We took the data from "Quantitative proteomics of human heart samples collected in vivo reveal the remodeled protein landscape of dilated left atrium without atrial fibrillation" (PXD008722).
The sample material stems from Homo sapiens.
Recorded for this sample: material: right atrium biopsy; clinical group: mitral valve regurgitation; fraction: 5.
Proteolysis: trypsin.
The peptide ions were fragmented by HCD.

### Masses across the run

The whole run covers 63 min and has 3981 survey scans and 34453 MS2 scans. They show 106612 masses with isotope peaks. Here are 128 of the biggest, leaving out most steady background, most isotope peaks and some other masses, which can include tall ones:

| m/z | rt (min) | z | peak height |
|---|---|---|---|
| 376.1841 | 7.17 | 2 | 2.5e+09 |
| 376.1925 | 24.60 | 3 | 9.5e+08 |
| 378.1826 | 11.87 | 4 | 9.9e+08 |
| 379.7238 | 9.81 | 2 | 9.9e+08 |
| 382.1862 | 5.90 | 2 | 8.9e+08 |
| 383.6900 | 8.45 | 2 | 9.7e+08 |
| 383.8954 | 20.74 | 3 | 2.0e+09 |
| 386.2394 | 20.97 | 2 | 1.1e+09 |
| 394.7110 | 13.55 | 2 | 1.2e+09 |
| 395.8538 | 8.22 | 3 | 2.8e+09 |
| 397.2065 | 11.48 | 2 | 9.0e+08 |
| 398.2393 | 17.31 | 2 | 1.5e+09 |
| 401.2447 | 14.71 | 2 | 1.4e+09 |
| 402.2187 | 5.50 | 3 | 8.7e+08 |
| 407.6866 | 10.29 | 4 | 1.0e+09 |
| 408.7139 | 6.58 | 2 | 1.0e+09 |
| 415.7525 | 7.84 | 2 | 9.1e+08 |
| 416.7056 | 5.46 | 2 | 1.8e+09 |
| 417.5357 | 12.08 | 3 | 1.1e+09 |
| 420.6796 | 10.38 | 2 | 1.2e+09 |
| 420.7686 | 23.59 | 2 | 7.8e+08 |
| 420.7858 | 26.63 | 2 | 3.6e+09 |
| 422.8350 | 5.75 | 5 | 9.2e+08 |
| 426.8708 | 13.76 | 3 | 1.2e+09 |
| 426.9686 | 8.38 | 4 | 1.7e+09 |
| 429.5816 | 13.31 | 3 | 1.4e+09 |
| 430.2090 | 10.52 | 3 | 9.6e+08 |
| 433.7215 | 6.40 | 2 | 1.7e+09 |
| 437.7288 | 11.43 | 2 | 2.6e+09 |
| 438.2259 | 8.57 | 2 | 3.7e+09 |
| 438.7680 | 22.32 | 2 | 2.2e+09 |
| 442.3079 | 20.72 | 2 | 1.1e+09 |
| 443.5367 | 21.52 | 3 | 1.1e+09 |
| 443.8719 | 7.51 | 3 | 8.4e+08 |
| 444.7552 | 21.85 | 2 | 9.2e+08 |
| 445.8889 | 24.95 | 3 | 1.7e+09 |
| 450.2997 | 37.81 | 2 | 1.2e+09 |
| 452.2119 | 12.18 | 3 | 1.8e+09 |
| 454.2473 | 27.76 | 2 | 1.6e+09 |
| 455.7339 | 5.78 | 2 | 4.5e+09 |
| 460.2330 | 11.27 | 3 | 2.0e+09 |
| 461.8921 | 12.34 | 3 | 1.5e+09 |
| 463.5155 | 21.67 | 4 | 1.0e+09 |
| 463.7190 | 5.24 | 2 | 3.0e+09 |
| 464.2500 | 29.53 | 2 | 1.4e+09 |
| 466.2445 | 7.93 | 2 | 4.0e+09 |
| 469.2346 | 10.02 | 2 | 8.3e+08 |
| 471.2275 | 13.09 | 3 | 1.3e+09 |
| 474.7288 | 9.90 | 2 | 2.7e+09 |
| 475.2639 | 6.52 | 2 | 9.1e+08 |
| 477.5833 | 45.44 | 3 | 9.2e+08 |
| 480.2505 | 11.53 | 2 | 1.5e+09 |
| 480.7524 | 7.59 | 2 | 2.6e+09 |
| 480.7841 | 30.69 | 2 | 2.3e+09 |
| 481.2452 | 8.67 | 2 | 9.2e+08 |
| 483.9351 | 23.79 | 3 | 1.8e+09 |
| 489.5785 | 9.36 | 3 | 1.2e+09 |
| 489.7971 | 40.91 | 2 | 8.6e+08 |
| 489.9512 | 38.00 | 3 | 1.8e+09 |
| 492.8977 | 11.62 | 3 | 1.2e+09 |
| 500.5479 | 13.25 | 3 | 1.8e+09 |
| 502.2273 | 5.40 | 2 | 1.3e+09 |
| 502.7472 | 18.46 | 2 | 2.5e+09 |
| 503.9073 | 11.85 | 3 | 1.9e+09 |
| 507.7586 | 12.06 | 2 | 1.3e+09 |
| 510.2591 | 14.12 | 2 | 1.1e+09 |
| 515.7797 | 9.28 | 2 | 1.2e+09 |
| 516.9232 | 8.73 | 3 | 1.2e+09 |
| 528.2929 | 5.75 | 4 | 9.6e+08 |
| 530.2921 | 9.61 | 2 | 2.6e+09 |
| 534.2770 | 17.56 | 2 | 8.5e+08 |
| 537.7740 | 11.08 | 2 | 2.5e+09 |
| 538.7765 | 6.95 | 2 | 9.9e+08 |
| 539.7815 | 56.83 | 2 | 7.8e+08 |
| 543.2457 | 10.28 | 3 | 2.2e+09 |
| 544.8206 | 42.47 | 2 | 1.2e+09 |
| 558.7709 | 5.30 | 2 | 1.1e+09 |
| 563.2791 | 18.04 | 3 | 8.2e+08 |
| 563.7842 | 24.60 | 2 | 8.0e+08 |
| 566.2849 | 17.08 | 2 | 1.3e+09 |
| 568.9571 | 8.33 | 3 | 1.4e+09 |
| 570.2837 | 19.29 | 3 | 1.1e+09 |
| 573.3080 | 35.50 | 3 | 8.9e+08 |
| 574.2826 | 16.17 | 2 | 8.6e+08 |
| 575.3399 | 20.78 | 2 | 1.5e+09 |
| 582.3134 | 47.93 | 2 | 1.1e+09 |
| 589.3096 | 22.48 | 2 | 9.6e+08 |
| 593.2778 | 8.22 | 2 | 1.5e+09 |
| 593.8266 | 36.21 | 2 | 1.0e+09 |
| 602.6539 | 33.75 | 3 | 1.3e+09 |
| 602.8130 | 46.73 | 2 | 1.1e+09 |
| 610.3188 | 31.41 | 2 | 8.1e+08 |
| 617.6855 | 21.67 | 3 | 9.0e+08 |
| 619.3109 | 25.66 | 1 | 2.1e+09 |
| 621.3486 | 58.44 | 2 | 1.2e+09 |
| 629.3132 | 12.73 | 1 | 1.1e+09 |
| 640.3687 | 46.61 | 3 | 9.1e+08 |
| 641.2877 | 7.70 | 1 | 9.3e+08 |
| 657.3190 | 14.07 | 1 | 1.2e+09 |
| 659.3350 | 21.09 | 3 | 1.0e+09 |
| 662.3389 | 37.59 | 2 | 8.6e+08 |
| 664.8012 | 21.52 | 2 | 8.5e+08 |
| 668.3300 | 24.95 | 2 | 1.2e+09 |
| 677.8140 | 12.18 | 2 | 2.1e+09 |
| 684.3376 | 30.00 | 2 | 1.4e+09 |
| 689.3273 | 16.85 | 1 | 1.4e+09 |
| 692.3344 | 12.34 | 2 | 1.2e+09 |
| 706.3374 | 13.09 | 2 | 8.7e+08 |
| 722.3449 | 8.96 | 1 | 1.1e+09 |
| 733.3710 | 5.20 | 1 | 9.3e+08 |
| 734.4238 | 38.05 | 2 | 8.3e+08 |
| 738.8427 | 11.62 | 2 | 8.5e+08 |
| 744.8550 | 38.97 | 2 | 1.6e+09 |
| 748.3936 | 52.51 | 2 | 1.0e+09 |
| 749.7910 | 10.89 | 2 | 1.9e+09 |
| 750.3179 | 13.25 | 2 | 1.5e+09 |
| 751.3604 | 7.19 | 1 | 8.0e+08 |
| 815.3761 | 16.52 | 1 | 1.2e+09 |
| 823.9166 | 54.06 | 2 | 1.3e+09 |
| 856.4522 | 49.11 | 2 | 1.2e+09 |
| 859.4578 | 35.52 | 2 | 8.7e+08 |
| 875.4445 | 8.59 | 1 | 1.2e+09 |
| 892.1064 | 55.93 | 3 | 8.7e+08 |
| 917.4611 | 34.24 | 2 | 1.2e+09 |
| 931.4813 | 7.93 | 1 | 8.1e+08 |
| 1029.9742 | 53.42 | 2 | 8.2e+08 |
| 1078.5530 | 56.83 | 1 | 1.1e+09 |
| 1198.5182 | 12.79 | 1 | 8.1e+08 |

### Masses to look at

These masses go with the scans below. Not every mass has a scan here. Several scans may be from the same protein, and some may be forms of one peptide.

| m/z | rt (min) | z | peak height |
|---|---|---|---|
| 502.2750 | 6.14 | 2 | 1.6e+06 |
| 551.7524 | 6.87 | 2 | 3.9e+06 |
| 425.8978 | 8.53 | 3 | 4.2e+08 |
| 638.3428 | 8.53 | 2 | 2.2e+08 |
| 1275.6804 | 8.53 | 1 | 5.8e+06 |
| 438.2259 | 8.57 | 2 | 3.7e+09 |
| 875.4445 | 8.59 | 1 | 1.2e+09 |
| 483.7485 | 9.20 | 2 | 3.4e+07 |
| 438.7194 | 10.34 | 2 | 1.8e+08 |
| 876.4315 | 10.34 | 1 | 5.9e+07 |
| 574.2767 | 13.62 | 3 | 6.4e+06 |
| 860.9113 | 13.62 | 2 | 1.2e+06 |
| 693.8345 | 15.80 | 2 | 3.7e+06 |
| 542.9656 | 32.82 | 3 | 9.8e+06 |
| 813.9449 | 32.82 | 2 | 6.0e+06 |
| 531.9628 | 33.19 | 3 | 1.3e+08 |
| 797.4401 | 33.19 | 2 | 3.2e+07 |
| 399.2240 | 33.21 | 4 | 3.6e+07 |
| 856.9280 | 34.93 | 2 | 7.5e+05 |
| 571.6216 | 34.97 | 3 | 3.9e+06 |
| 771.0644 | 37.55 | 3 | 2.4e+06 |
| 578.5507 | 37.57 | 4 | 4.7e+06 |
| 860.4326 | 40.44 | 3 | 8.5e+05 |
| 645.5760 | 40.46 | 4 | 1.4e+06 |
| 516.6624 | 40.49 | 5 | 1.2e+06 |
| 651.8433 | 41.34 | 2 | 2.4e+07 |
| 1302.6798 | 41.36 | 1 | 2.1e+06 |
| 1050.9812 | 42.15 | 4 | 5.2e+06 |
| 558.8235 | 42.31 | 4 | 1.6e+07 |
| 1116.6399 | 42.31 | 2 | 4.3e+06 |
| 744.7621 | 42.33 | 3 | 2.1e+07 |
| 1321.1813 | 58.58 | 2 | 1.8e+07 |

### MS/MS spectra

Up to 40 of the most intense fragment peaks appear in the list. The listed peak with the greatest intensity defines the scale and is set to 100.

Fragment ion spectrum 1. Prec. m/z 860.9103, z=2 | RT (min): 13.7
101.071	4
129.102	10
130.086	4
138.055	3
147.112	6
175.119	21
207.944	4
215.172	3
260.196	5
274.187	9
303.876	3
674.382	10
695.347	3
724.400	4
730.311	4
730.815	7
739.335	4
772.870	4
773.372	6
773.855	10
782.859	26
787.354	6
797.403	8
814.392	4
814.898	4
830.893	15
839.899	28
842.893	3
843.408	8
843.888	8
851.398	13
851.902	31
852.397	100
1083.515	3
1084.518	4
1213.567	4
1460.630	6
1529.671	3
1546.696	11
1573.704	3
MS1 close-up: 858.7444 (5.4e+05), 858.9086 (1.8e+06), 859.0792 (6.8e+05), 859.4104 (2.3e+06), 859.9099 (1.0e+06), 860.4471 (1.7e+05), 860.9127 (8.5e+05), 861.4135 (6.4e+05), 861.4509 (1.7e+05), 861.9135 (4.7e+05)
Plausible peptides:
#1 RQPWREESGQYER [0.90]
Assigned peaks: 101.071 is immonium Q; 175.119 is y1+; 724.400 is b5+; 739.335 is y6+; 773.855 is b12++; 782.859 is y12++; 851.902 is precursor-H2O++; 852.397 is precursor-NH3++; 1529.671 is b12-NH3+; 1546.696 is b12+

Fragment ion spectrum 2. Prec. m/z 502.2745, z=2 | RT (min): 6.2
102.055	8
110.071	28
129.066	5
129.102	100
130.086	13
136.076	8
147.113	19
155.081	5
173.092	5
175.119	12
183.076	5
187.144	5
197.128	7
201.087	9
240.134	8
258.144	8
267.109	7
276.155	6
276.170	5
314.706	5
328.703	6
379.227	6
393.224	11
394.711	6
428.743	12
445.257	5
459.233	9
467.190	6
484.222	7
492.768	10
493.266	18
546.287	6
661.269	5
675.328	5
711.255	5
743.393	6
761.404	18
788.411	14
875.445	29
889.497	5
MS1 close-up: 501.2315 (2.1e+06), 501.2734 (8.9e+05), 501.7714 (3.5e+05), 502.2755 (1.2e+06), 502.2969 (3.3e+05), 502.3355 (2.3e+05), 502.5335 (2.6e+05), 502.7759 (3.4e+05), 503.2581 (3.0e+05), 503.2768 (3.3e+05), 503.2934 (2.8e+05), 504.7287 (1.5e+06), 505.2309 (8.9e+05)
Plausible peptides:
#1 KSLEAQAEK [0.99]
Assigned peaks: 102.055 is immonium E; 129.102 is y1-H2O+; 130.086 is y1-NH3+; 147.113 is y1+; 258.144 is y2-H2O+; 276.155 is y2+; 394.711 is y7++; 493.266 is precursor-H2O++; 546.287 is y5+; 675.328 is y6+; 788.411 is y7+; 875.445 is y8+

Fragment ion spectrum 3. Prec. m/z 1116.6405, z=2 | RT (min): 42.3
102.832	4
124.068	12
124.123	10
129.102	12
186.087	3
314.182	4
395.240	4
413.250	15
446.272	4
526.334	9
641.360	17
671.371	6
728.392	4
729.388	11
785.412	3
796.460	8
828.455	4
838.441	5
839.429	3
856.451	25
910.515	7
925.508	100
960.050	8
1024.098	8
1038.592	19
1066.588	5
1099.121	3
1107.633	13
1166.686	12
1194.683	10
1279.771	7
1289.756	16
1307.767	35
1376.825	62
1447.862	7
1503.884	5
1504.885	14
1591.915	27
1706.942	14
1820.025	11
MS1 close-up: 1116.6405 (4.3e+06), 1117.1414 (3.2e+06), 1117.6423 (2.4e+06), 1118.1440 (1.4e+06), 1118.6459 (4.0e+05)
Plausible peptides:
#1 GQKVLDSGAPIKIPVGPETLGR [0.99]
Assigned peaks: 186.087 is b2+; 314.182 is b3+; 395.240 is b4-H2O+; 413.250 is b4+; 446.272 is y4+; 526.334 is b5+; 641.360 is b6+; 728.392 is b7+; 729.388 is y7+; 785.412 is b8+; 796.460 is y16++; 828.455 is y8+; 838.441 is b9-H2O+; 839.429 is b9-NH3+; 856.451 is b9+; 910.515 is y18++; 925.508 is y9+; 960.050 is y19++; 1024.098 is y20++; 1038.592 is y10+; 1066.588 is b11+; 1107.633 is precursor-H2O++; 1166.686 is y11+; 1194.683 is b12+; 1279.771 is y12+; 1289.756 is b13-H2O+; 1307.767 is b13+; 1376.825 is y13+; 1447.862 is y14+; 1503.884 is b15+; 1504.885 is y15+; 1591.915 is y16+; 1706.942 is y17+; 1820.025 is y18+

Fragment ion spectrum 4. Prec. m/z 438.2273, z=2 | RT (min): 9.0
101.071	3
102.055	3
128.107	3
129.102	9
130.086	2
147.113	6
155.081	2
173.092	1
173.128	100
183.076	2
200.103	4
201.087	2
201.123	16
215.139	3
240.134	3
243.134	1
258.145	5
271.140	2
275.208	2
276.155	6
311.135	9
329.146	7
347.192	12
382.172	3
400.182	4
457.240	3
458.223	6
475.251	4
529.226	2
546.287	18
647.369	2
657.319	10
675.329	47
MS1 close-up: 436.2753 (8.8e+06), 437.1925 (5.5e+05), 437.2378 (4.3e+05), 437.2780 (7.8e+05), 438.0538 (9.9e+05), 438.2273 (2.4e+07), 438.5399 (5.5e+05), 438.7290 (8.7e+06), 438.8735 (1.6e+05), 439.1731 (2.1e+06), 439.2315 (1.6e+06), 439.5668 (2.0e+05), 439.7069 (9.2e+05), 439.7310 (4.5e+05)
Relative to scan 2, the neutral mass is about 128.09 Da lighter. Recurring here: scan 2's y1+, y2+, y5+ and y6+.
Plausible peptides:
#1 SLEAQAEK [0.99]
Assigned peaks: 101.071 is immonium Q; 102.055 is immonium E; 129.102 is y1-H2O+; 130.086 is y1-NH3+; 147.113 is y1+; 173.092 is internal EA-CO; 173.128 is a2+; 183.076 is internal EA-H2O; 200.103 is internal AQ; 201.087 is internal EA; 201.123 is b2+; 215.139 is internal LE-CO; 243.134 is internal LE; 258.145 is y2-H2O+; 271.140 is internal AQA; 276.155 is y2+; 311.135 is internal EAQ-H2O; 329.146 is internal EAQ; 347.192 is y3+; 400.182 is internal EAQA; 457.240 is y4-H2O+; 458.223 is y4-NH3+; 475.251 is y4+; 546.287 is y5+; 657.319 is y6-H2O+; 675.329 is y6+

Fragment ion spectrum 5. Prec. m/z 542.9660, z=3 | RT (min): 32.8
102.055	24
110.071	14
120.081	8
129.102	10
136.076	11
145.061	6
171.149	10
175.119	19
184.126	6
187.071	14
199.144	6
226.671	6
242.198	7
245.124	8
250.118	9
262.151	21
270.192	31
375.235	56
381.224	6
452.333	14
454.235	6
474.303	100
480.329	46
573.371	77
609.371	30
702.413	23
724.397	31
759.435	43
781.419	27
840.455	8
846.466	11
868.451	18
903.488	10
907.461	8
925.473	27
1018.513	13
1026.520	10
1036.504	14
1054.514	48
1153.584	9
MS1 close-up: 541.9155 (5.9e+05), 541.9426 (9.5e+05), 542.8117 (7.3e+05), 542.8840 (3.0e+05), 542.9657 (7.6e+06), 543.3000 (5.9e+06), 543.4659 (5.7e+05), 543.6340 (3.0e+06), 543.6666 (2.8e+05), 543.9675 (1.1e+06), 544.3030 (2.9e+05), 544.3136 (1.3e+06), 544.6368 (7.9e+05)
Plausible peptides:
#1 RIPIEDGSGEVVLSR [0.99]
Assigned peaks: 102.055 is immonium E; 145.061 is internal GS; 171.149 is internal VV-CO; 175.119 is y1+; 184.126 is b3++; 187.071 is internal GE; 199.144 is internal VV; 242.198 is a2+; 245.124 is y2-NH3+; 262.151 is y2+; 270.192 is b2+; 375.235 is y3+; 452.333 is a4+; 454.235 is b9-H2O++; 474.303 is y4+; 480.329 is b4+; 573.371 is y5+; 609.371 is b5+; 702.413 is y6+; 724.397 is b6+; 759.435 is y7+; 781.419 is b7+; 840.455 is a8+; 846.466 is y8+; 868.451 is b8+; 903.488 is y9+; 907.461 is b9-H2O+; 925.473 is b9+; 1018.513 is y10+; 1026.520 is a10+; 1036.504 is b10-H2O+; 1054.514 is b10+; 1153.584 is b11+

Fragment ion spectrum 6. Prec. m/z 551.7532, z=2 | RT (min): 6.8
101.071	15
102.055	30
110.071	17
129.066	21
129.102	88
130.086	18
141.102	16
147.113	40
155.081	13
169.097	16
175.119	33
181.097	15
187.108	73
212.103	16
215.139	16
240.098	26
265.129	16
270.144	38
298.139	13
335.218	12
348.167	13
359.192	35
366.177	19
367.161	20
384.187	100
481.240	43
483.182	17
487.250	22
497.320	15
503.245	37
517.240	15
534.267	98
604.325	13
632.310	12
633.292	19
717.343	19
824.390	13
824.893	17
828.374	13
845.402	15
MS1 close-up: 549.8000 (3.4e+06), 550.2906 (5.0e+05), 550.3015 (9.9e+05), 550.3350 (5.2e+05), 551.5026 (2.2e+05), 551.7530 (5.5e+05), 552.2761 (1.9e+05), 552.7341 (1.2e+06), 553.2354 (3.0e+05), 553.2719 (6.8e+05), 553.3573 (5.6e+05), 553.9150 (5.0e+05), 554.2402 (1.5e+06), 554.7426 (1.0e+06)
Plausible peptides:
#1 EQQDVGSPDK [0.99]
Assigned peaks: 101.071 is immonium Q; 102.055 is a1+; 129.102 is y1-H2O+; 130.086 is y1-NH3+; 147.113 is y1+; 240.098 is b2-H2O+; 359.192 is y3+; 483.182 is b4-H2O+; 503.245 is y5+; 717.343 is y7+; 828.374 is y8-NH3+; 845.402 is y8+

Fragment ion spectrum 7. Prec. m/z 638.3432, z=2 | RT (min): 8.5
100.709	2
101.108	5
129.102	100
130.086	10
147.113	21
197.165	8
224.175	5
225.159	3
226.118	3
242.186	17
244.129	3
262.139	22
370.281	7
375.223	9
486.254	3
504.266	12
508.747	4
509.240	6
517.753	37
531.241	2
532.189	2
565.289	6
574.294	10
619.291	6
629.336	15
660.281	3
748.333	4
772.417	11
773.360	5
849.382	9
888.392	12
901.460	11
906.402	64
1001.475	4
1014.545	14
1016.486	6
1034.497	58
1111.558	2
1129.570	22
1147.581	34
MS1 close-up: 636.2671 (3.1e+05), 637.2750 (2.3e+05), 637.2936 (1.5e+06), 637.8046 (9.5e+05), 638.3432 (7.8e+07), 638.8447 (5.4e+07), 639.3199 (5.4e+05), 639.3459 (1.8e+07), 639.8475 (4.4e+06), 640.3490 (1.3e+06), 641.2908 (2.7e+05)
Plausible peptides:
#1 KLKGTEDELDK [0.99]
Assigned peaks: 101.108 is a1+; 129.102 is y1-H2O+; 130.086 is y1-NH3+; 147.113 is y1+; 224.175 is b2-H2O+; 225.159 is b2-NH3+; 242.186 is b2+; 244.129 is y2-H2O+; 262.139 is y2+; 370.281 is b3+; 375.223 is y3+; 486.254 is y4-H2O+; 504.266 is y4+; 508.747 is y9-H2O++; 509.240 is y9-NH3++; 517.753 is y9++; 565.289 is b10++; 574.294 is y10++; 619.291 is y5+; 629.336 is precursor-H2O++; 748.333 is y6+; 772.417 is b7+; 849.382 is y7+; 888.392 is y8-H2O+; 901.460 is b8+; 906.402 is y8+; 1014.545 is b9+; 1016.486 is y9-H2O+; 1034.497 is y9+; 1111.558 is b10-H2O+; 1129.570 is b10+; 1147.581 is y10+

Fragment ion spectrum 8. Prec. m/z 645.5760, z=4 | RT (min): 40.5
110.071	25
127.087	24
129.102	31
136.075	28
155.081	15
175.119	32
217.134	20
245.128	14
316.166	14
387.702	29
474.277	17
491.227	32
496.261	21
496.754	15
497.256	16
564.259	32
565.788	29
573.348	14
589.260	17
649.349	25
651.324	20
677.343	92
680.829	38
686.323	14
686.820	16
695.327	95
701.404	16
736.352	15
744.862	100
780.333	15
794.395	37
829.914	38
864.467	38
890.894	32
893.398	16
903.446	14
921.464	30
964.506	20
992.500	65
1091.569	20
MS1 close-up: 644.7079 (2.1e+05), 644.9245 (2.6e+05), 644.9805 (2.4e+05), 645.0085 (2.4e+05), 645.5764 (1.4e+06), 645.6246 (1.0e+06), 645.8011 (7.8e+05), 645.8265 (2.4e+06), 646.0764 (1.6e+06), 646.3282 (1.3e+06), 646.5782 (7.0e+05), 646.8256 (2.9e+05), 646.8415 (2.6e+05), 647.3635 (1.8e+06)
Plausible peptides:
#1 FREMIPFAVVGSDHEYQVNGKR [0.99]
Assigned peaks: 110.071 is immonium H; 136.075 is immonium Y; 175.119 is y1+; 217.134 is internal PF-CO; 245.128 is internal PF; 316.166 is internal PFA; 387.702 is b6++; 474.277 is y4+; 496.754 is b8++; 497.256 is y8++; 564.259 is b4+; 565.788 is y9++; 573.348 is y5+; 649.349 is a5+; 677.343 is b5+; 686.323 is y12-H2O++; 686.820 is y12-NH3++; 695.327 is y12++; 701.404 is y6+; 736.352 is y13-NH3++; 744.862 is y13++; 794.395 is y14++; 829.914 is y15++; 864.467 is y7+; 903.446 is y16++; 921.464 is b7+; 964.506 is a8+; 992.500 is b8+; 1091.569 is b9+

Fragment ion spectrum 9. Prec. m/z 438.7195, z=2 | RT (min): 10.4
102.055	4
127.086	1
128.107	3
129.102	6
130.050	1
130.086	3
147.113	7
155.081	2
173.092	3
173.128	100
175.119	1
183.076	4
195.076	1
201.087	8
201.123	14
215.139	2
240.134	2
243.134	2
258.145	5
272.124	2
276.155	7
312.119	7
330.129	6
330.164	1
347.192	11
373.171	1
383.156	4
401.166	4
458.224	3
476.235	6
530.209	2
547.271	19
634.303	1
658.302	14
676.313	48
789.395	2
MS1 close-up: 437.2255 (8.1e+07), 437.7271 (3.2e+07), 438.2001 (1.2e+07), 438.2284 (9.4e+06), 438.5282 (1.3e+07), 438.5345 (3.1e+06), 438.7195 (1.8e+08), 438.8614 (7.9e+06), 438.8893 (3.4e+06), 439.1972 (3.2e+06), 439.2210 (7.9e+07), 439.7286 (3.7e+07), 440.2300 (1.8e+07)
Against scan 4, the neutral mass is about 0.98 Da heavier. Recurring here: scan 4's b2+, y1+, y2+ and y3+. Moved by the same mass: that scan's y4+ to 476.235, y5+ to 547.271, y6+ to 676.313.
Plausible peptides:
#1 SLEAQ[+0.9840]AEK [0.99]
Assigned peaks: 102.055 is immonium E; 129.102 is y1-H2O+; 130.086 is y1-NH3+; 147.113 is y1+; 173.092 is internal EA-CO; 173.128 is a2+; 183.076 is internal EA-H2O; 201.087 is internal EA; 201.123 is b2+; 215.139 is internal LE-CO; 243.134 is internal LE; 258.145 is y2-H2O+; 272.124 is internal AQ[+0.9840]A; 276.155 is y2+; 312.119 is internal EAQ[+0.9840]-H2O; 330.129 is internal EAQ[+0.9840]; 330.164 is b3+; 347.192 is y3+; 401.166 is internal EAQ[+0.9840]A; 458.224 is y4-H2O+; 476.235 is y4+; 547.271 is y5+; 658.302 is y6-H2O+; 676.313 is y6+; 789.395 is y7+

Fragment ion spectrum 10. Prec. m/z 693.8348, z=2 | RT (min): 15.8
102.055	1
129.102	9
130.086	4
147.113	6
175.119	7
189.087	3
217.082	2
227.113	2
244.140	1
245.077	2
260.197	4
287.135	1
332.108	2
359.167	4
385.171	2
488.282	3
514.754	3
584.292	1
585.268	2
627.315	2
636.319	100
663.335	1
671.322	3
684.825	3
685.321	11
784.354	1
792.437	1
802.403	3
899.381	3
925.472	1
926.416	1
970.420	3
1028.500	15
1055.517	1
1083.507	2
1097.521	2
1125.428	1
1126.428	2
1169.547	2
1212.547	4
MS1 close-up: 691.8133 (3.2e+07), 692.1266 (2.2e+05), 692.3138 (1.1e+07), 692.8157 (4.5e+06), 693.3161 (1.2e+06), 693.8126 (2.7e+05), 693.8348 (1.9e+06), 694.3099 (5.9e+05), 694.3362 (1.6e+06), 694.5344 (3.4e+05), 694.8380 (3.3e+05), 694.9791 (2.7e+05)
Plausible peptides:
#1 N[+0.9840]SRPEANEALER [0.99]
Assigned peaks: 102.055 is immonium E; 175.119 is y1+; 244.140 is internal SR; 287.135 is y2-NH3+; 359.167 is b3+; 488.282 is y4+; 514.754 is y9++; 584.292 is y10-NH3++; 585.268 is b5+; 627.315 is y11-H2O++; 636.319 is y11++; 684.825 is precursor-H2O++; 685.321 is precursor-NH3++; 802.403 is y7+; 899.381 is b8+; 970.420 is b9+; 1028.500 is y9+; 1055.517 is a10+; 1083.507 is b10+; 1212.547 is b11+

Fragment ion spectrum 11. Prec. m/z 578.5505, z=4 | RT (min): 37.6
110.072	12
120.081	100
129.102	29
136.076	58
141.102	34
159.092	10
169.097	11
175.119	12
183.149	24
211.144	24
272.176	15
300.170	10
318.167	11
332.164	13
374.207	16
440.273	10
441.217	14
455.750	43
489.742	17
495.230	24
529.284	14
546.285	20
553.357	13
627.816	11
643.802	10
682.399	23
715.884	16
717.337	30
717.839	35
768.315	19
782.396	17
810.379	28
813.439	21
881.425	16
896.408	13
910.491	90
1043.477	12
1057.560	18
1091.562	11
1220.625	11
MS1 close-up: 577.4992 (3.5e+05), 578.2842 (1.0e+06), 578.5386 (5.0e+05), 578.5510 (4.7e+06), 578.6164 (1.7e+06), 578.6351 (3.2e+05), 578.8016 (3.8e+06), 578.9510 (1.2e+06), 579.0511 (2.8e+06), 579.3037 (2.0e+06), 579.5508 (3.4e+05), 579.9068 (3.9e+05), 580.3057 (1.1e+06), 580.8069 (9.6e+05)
Plausible peptides:
#1 NKDHPAFAPLYFPMELHRK [0.99]
Assigned peaks: 110.072 is immonium H; 120.081 is immonium F; 129.102 is y1-H2O+; 136.076 is immonium Y; 141.102 is internal PA-CO; 169.097 is internal PA; 183.149 is internal PL-CO; 211.144 is internal PL; 332.164 is b6++; 374.207 is internal PLY; 440.273 is y3+; 441.217 is b8++; 455.750 is y7++; 489.742 is b9++; 495.230 is b4+; 529.284 is y8++; 546.285 is b10++; 553.357 is y4+; 627.816 is b11++; 682.399 is y5+; 715.884 is y11++; 813.439 is y6+; 881.425 is b8+; 910.491 is y7+; 1057.560 is y8+; 1091.562 is b10+; 1220.625 is y9+

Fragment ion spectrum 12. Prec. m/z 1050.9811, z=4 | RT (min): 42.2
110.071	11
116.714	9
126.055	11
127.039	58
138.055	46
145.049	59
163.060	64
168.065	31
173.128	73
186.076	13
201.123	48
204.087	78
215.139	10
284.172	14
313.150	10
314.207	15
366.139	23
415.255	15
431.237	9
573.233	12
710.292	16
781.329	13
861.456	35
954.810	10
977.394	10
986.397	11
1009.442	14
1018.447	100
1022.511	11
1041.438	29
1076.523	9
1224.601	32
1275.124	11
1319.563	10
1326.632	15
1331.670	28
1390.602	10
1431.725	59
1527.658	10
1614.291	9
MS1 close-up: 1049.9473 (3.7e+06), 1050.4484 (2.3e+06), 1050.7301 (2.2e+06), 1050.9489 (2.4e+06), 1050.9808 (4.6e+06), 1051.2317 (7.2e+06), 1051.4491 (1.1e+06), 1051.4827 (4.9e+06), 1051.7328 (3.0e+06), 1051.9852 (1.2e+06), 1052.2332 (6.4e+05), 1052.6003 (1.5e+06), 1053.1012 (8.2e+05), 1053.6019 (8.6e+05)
Plausible peptides: unidentified

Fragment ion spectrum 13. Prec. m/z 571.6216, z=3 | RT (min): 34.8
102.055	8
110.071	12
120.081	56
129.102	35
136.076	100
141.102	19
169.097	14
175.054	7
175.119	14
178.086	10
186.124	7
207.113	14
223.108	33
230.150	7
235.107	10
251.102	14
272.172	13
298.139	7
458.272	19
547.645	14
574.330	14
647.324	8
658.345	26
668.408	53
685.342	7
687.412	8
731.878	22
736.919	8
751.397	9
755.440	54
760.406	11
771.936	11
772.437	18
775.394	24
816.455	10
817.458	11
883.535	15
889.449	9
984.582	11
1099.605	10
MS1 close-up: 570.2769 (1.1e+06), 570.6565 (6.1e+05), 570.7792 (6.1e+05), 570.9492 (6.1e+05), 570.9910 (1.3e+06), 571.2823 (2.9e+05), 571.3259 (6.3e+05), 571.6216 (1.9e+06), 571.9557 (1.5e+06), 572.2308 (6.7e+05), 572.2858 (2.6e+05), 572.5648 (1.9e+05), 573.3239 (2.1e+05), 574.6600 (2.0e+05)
Plausible peptides:
#1 YSFSEDTKSPLSVPR [0.99]
Assigned peaks: 102.055 is immonium E; 120.081 is immonium F; 136.076 is immonium Y; 175.119 is y1+; 186.124 is y3++; 207.113 is internal SF-CO; 223.108 is a2+; 230.150 is internal TK; 235.107 is internal SF; 251.102 is b2+; 272.172 is y2+; 458.272 is y4+; 658.345 is y12++; 668.408 is y6+; 731.878 is y13++; 755.440 is y7+; 775.394 is y14++; 883.535 is y8+; 984.582 is y9+; 1099.605 is y10+

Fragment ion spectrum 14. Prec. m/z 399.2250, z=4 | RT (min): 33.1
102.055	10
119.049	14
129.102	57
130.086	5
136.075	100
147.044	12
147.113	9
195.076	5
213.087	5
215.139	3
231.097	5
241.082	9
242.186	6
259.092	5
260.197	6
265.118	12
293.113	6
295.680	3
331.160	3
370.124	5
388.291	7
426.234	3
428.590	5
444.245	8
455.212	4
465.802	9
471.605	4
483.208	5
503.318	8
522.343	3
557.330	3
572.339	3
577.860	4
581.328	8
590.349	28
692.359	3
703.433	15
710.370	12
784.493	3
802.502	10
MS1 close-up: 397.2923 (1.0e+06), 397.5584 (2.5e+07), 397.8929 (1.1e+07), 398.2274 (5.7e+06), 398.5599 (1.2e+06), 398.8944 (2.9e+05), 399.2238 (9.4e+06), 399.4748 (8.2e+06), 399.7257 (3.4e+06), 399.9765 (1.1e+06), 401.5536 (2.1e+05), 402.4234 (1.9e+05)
Plausible peptides:
#1 YEEEIKVLSDKLK [0.99]
Assigned peaks: 102.055 is immonium E; 129.102 is y1-H2O+; 130.086 is y1-NH3+; 136.075 is immonium Y; 147.113 is y1+; 231.097 is internal EE-CO; 241.082 is internal EE-H2O; 242.186 is y2-H2O+; 259.092 is internal EE; 260.197 is y2+; 265.118 is a2+; 293.113 is b2+; 295.680 is y5++; 331.160 is internal SDK; 388.291 is y3+; 444.245 is internal LSDK; 465.802 is y8++; 503.318 is y4+; 522.343 is y9++; 572.339 is y5-H2O+; 577.860 is y10-H2O++; 590.349 is y5+; 703.433 is y6+; 784.493 is y7-H2O+; 802.502 is y7+

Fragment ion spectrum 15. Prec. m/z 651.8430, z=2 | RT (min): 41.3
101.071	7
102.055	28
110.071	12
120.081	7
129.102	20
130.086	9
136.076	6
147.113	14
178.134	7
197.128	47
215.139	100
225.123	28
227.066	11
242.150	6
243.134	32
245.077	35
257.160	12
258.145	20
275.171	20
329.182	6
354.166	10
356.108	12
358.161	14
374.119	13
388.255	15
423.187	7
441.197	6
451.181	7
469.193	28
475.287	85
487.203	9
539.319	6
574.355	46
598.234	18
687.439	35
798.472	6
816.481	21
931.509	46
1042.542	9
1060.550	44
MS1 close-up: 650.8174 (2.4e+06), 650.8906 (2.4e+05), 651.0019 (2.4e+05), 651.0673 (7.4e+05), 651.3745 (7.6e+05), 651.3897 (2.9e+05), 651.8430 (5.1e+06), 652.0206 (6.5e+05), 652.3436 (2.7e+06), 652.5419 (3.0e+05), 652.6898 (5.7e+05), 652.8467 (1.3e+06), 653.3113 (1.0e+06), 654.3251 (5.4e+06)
Plausible peptides:
#1 Q[+0.9840]LEDELVSLQK [0.99]
Assigned peaks: 101.071 is immonium Q; 102.055 is a1+; 129.102 is y1-H2O+; 130.086 is y1-NH3+; 147.113 is y1+; 215.139 is a2+; 225.123 is b2-H2O+; 227.066 is internal ED-H2O; 242.150 is internal LQ; 243.134 is b2+; 245.077 is internal ED; 257.160 is y2-H2O+; 258.145 is y2-NH3+; 275.171 is y2+; 329.182 is internal SLQ; 354.166 is b3-H2O+; 356.108 is internal EDE-H2O; 358.161 is internal LED; 374.119 is internal EDE; 388.255 is y3+; 469.193 is b4-H2O+; 475.287 is y4+; 487.203 is b4+; 574.355 is y5+; 598.234 is b5-H2O+; 687.439 is y6+; 798.472 is y7-H2O+; 816.481 is y7+; 931.509 is y8+; 1042.542 is y9-H2O+; 1060.550 is y9+

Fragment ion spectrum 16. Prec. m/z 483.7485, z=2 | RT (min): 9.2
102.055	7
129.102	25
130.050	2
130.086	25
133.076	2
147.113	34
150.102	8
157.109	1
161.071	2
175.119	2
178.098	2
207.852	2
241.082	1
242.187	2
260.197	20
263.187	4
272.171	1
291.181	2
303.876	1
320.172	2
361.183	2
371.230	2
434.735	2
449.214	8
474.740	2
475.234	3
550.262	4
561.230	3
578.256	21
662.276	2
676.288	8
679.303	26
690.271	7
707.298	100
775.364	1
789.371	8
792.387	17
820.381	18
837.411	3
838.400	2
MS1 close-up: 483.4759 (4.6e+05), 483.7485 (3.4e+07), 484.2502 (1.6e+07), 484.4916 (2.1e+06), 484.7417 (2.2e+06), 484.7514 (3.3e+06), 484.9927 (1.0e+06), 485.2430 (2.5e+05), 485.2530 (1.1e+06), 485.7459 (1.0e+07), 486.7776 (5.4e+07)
Plausible peptides:
#1 EERYEIK [0.85]
Assigned peaks: 102.055 is a1+; 129.102 is y1-H2O+; 130.086 is y1-NH3+; 147.113 is y1+; 241.082 is b2-H2O+; 242.187 is y2-H2O+; 260.197 is y2+; 320.172 is internal RY; 371.230 is y3-H2O+; 449.214 is internal ERY; 474.740 is precursor-H2O++; 475.234 is precursor-NH3++; 550.262 is a4+; 561.230 is b4-NH3+; 578.256 is b4+; 679.303 is a5+; 690.271 is b5-NH3+; 707.298 is b5+; 792.387 is a6+; 820.381 is b6+

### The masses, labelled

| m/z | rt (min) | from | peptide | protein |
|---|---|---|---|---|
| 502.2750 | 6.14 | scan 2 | KSLEAQAEK | TPM1 (or a close relative) |
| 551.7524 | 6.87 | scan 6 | EQQDVGSPDK | WNK2 |
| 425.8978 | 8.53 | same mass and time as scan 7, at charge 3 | KLKGTEDELDK | TPM1 (or a close relative) |
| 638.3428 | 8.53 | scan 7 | KLKGTEDELDK | TPM1 (or a close relative) |
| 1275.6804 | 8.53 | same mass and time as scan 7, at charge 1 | KLKGTEDELDK | TPM1 (or a close relative) |
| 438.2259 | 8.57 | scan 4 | SLEAQAEK | TPM1 (or a close relative) |
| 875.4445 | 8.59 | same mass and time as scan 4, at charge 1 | SLEAQAEK | TPM1 (or a close relative) |
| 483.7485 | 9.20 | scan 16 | EERYEIK | WNK2 |
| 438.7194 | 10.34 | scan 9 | SLEAQ[+0.9840]AEK | TPM1 (or a close relative) |
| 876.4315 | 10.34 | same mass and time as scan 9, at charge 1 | SLEAQ[+0.9840]AEK | TPM1 (or a close relative) |
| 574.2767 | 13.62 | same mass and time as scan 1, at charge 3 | RQPWREESGQYER | SORBS1 |
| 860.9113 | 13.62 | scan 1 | RQPWREESGQYER | SORBS1 |
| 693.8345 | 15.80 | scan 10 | N[+0.9840]SRPEANEALER | CLIC4 |
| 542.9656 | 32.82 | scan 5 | RIPIEDGSGEVVLSR | C3 |
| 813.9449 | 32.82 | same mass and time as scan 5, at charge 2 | RIPIEDGSGEVVLSR | C3 |
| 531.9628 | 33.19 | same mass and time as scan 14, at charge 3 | YEEEIKVLSDKLK | TPM1 |
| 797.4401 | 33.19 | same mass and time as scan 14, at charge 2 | YEEEIKVLSDKLK | TPM1 |
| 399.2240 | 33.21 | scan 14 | YEEEIKVLSDKLK | TPM1 |
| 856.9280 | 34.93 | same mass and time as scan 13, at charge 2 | YSFSEDTKSPLSVPR | SORBS1 |
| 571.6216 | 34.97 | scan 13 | YSFSEDTKSPLSVPR | SORBS1 |
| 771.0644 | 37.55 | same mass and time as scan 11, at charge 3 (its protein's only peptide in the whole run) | NKDHPAFAPLYFPMELHRK | HMOX2 (rests on one peptide) |
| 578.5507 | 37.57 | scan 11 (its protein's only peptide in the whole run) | NKDHPAFAPLYFPMELHRK | HMOX2 (rests on one peptide) |
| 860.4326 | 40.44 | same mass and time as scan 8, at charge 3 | FREMIPFAVVGSDHEYQVNGKR | SEPTIN9 |
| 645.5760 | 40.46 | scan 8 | FREMIPFAVVGSDHEYQVNGKR | SEPTIN9 |
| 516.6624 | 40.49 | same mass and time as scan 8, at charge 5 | FREMIPFAVVGSDHEYQVNGKR | SEPTIN9 |
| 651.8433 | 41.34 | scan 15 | Q[+0.9840]LEDELVSLQK | TPM1 |
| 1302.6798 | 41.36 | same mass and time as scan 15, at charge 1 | Q[+0.9840]LEDELVSLQK | TPM1 |
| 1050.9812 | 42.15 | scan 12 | no label | - |
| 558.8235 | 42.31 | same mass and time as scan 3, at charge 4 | GQKVLDSGAPIKIPVGPETLGR | ATP5F1B |
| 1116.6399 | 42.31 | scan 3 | GQKVLDSGAPIKIPVGPETLGR | ATP5F1B |
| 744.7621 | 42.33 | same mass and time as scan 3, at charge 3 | GQKVLDSGAPIKIPVGPETLGR | ATP5F1B |
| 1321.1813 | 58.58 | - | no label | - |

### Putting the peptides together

- Scans 1 and 13: 2 peptides of Sorbin and SH3 domain-containing protein 1 (SORBS1, Q9BX66). These scans cover residues 464-478 and 1117-1129 of its 1292 residues.
- Scans 2, 4, 7, 9, 14 and 15: 5 peptides of Tropomyosin alpha-1 chain (TPM1, P09493). These scans cover residues 38-59, 205-213 and 221-233 of its 284 residues. 3 of the peptides could also come from a close relative.
- Scans 6 and 16: 2 peptides of Serine/threonine-protein kinase WNK2 (WNK2, Q9Y3S1). These scans cover residues 439-445 and 554-563 of its 2297 residues.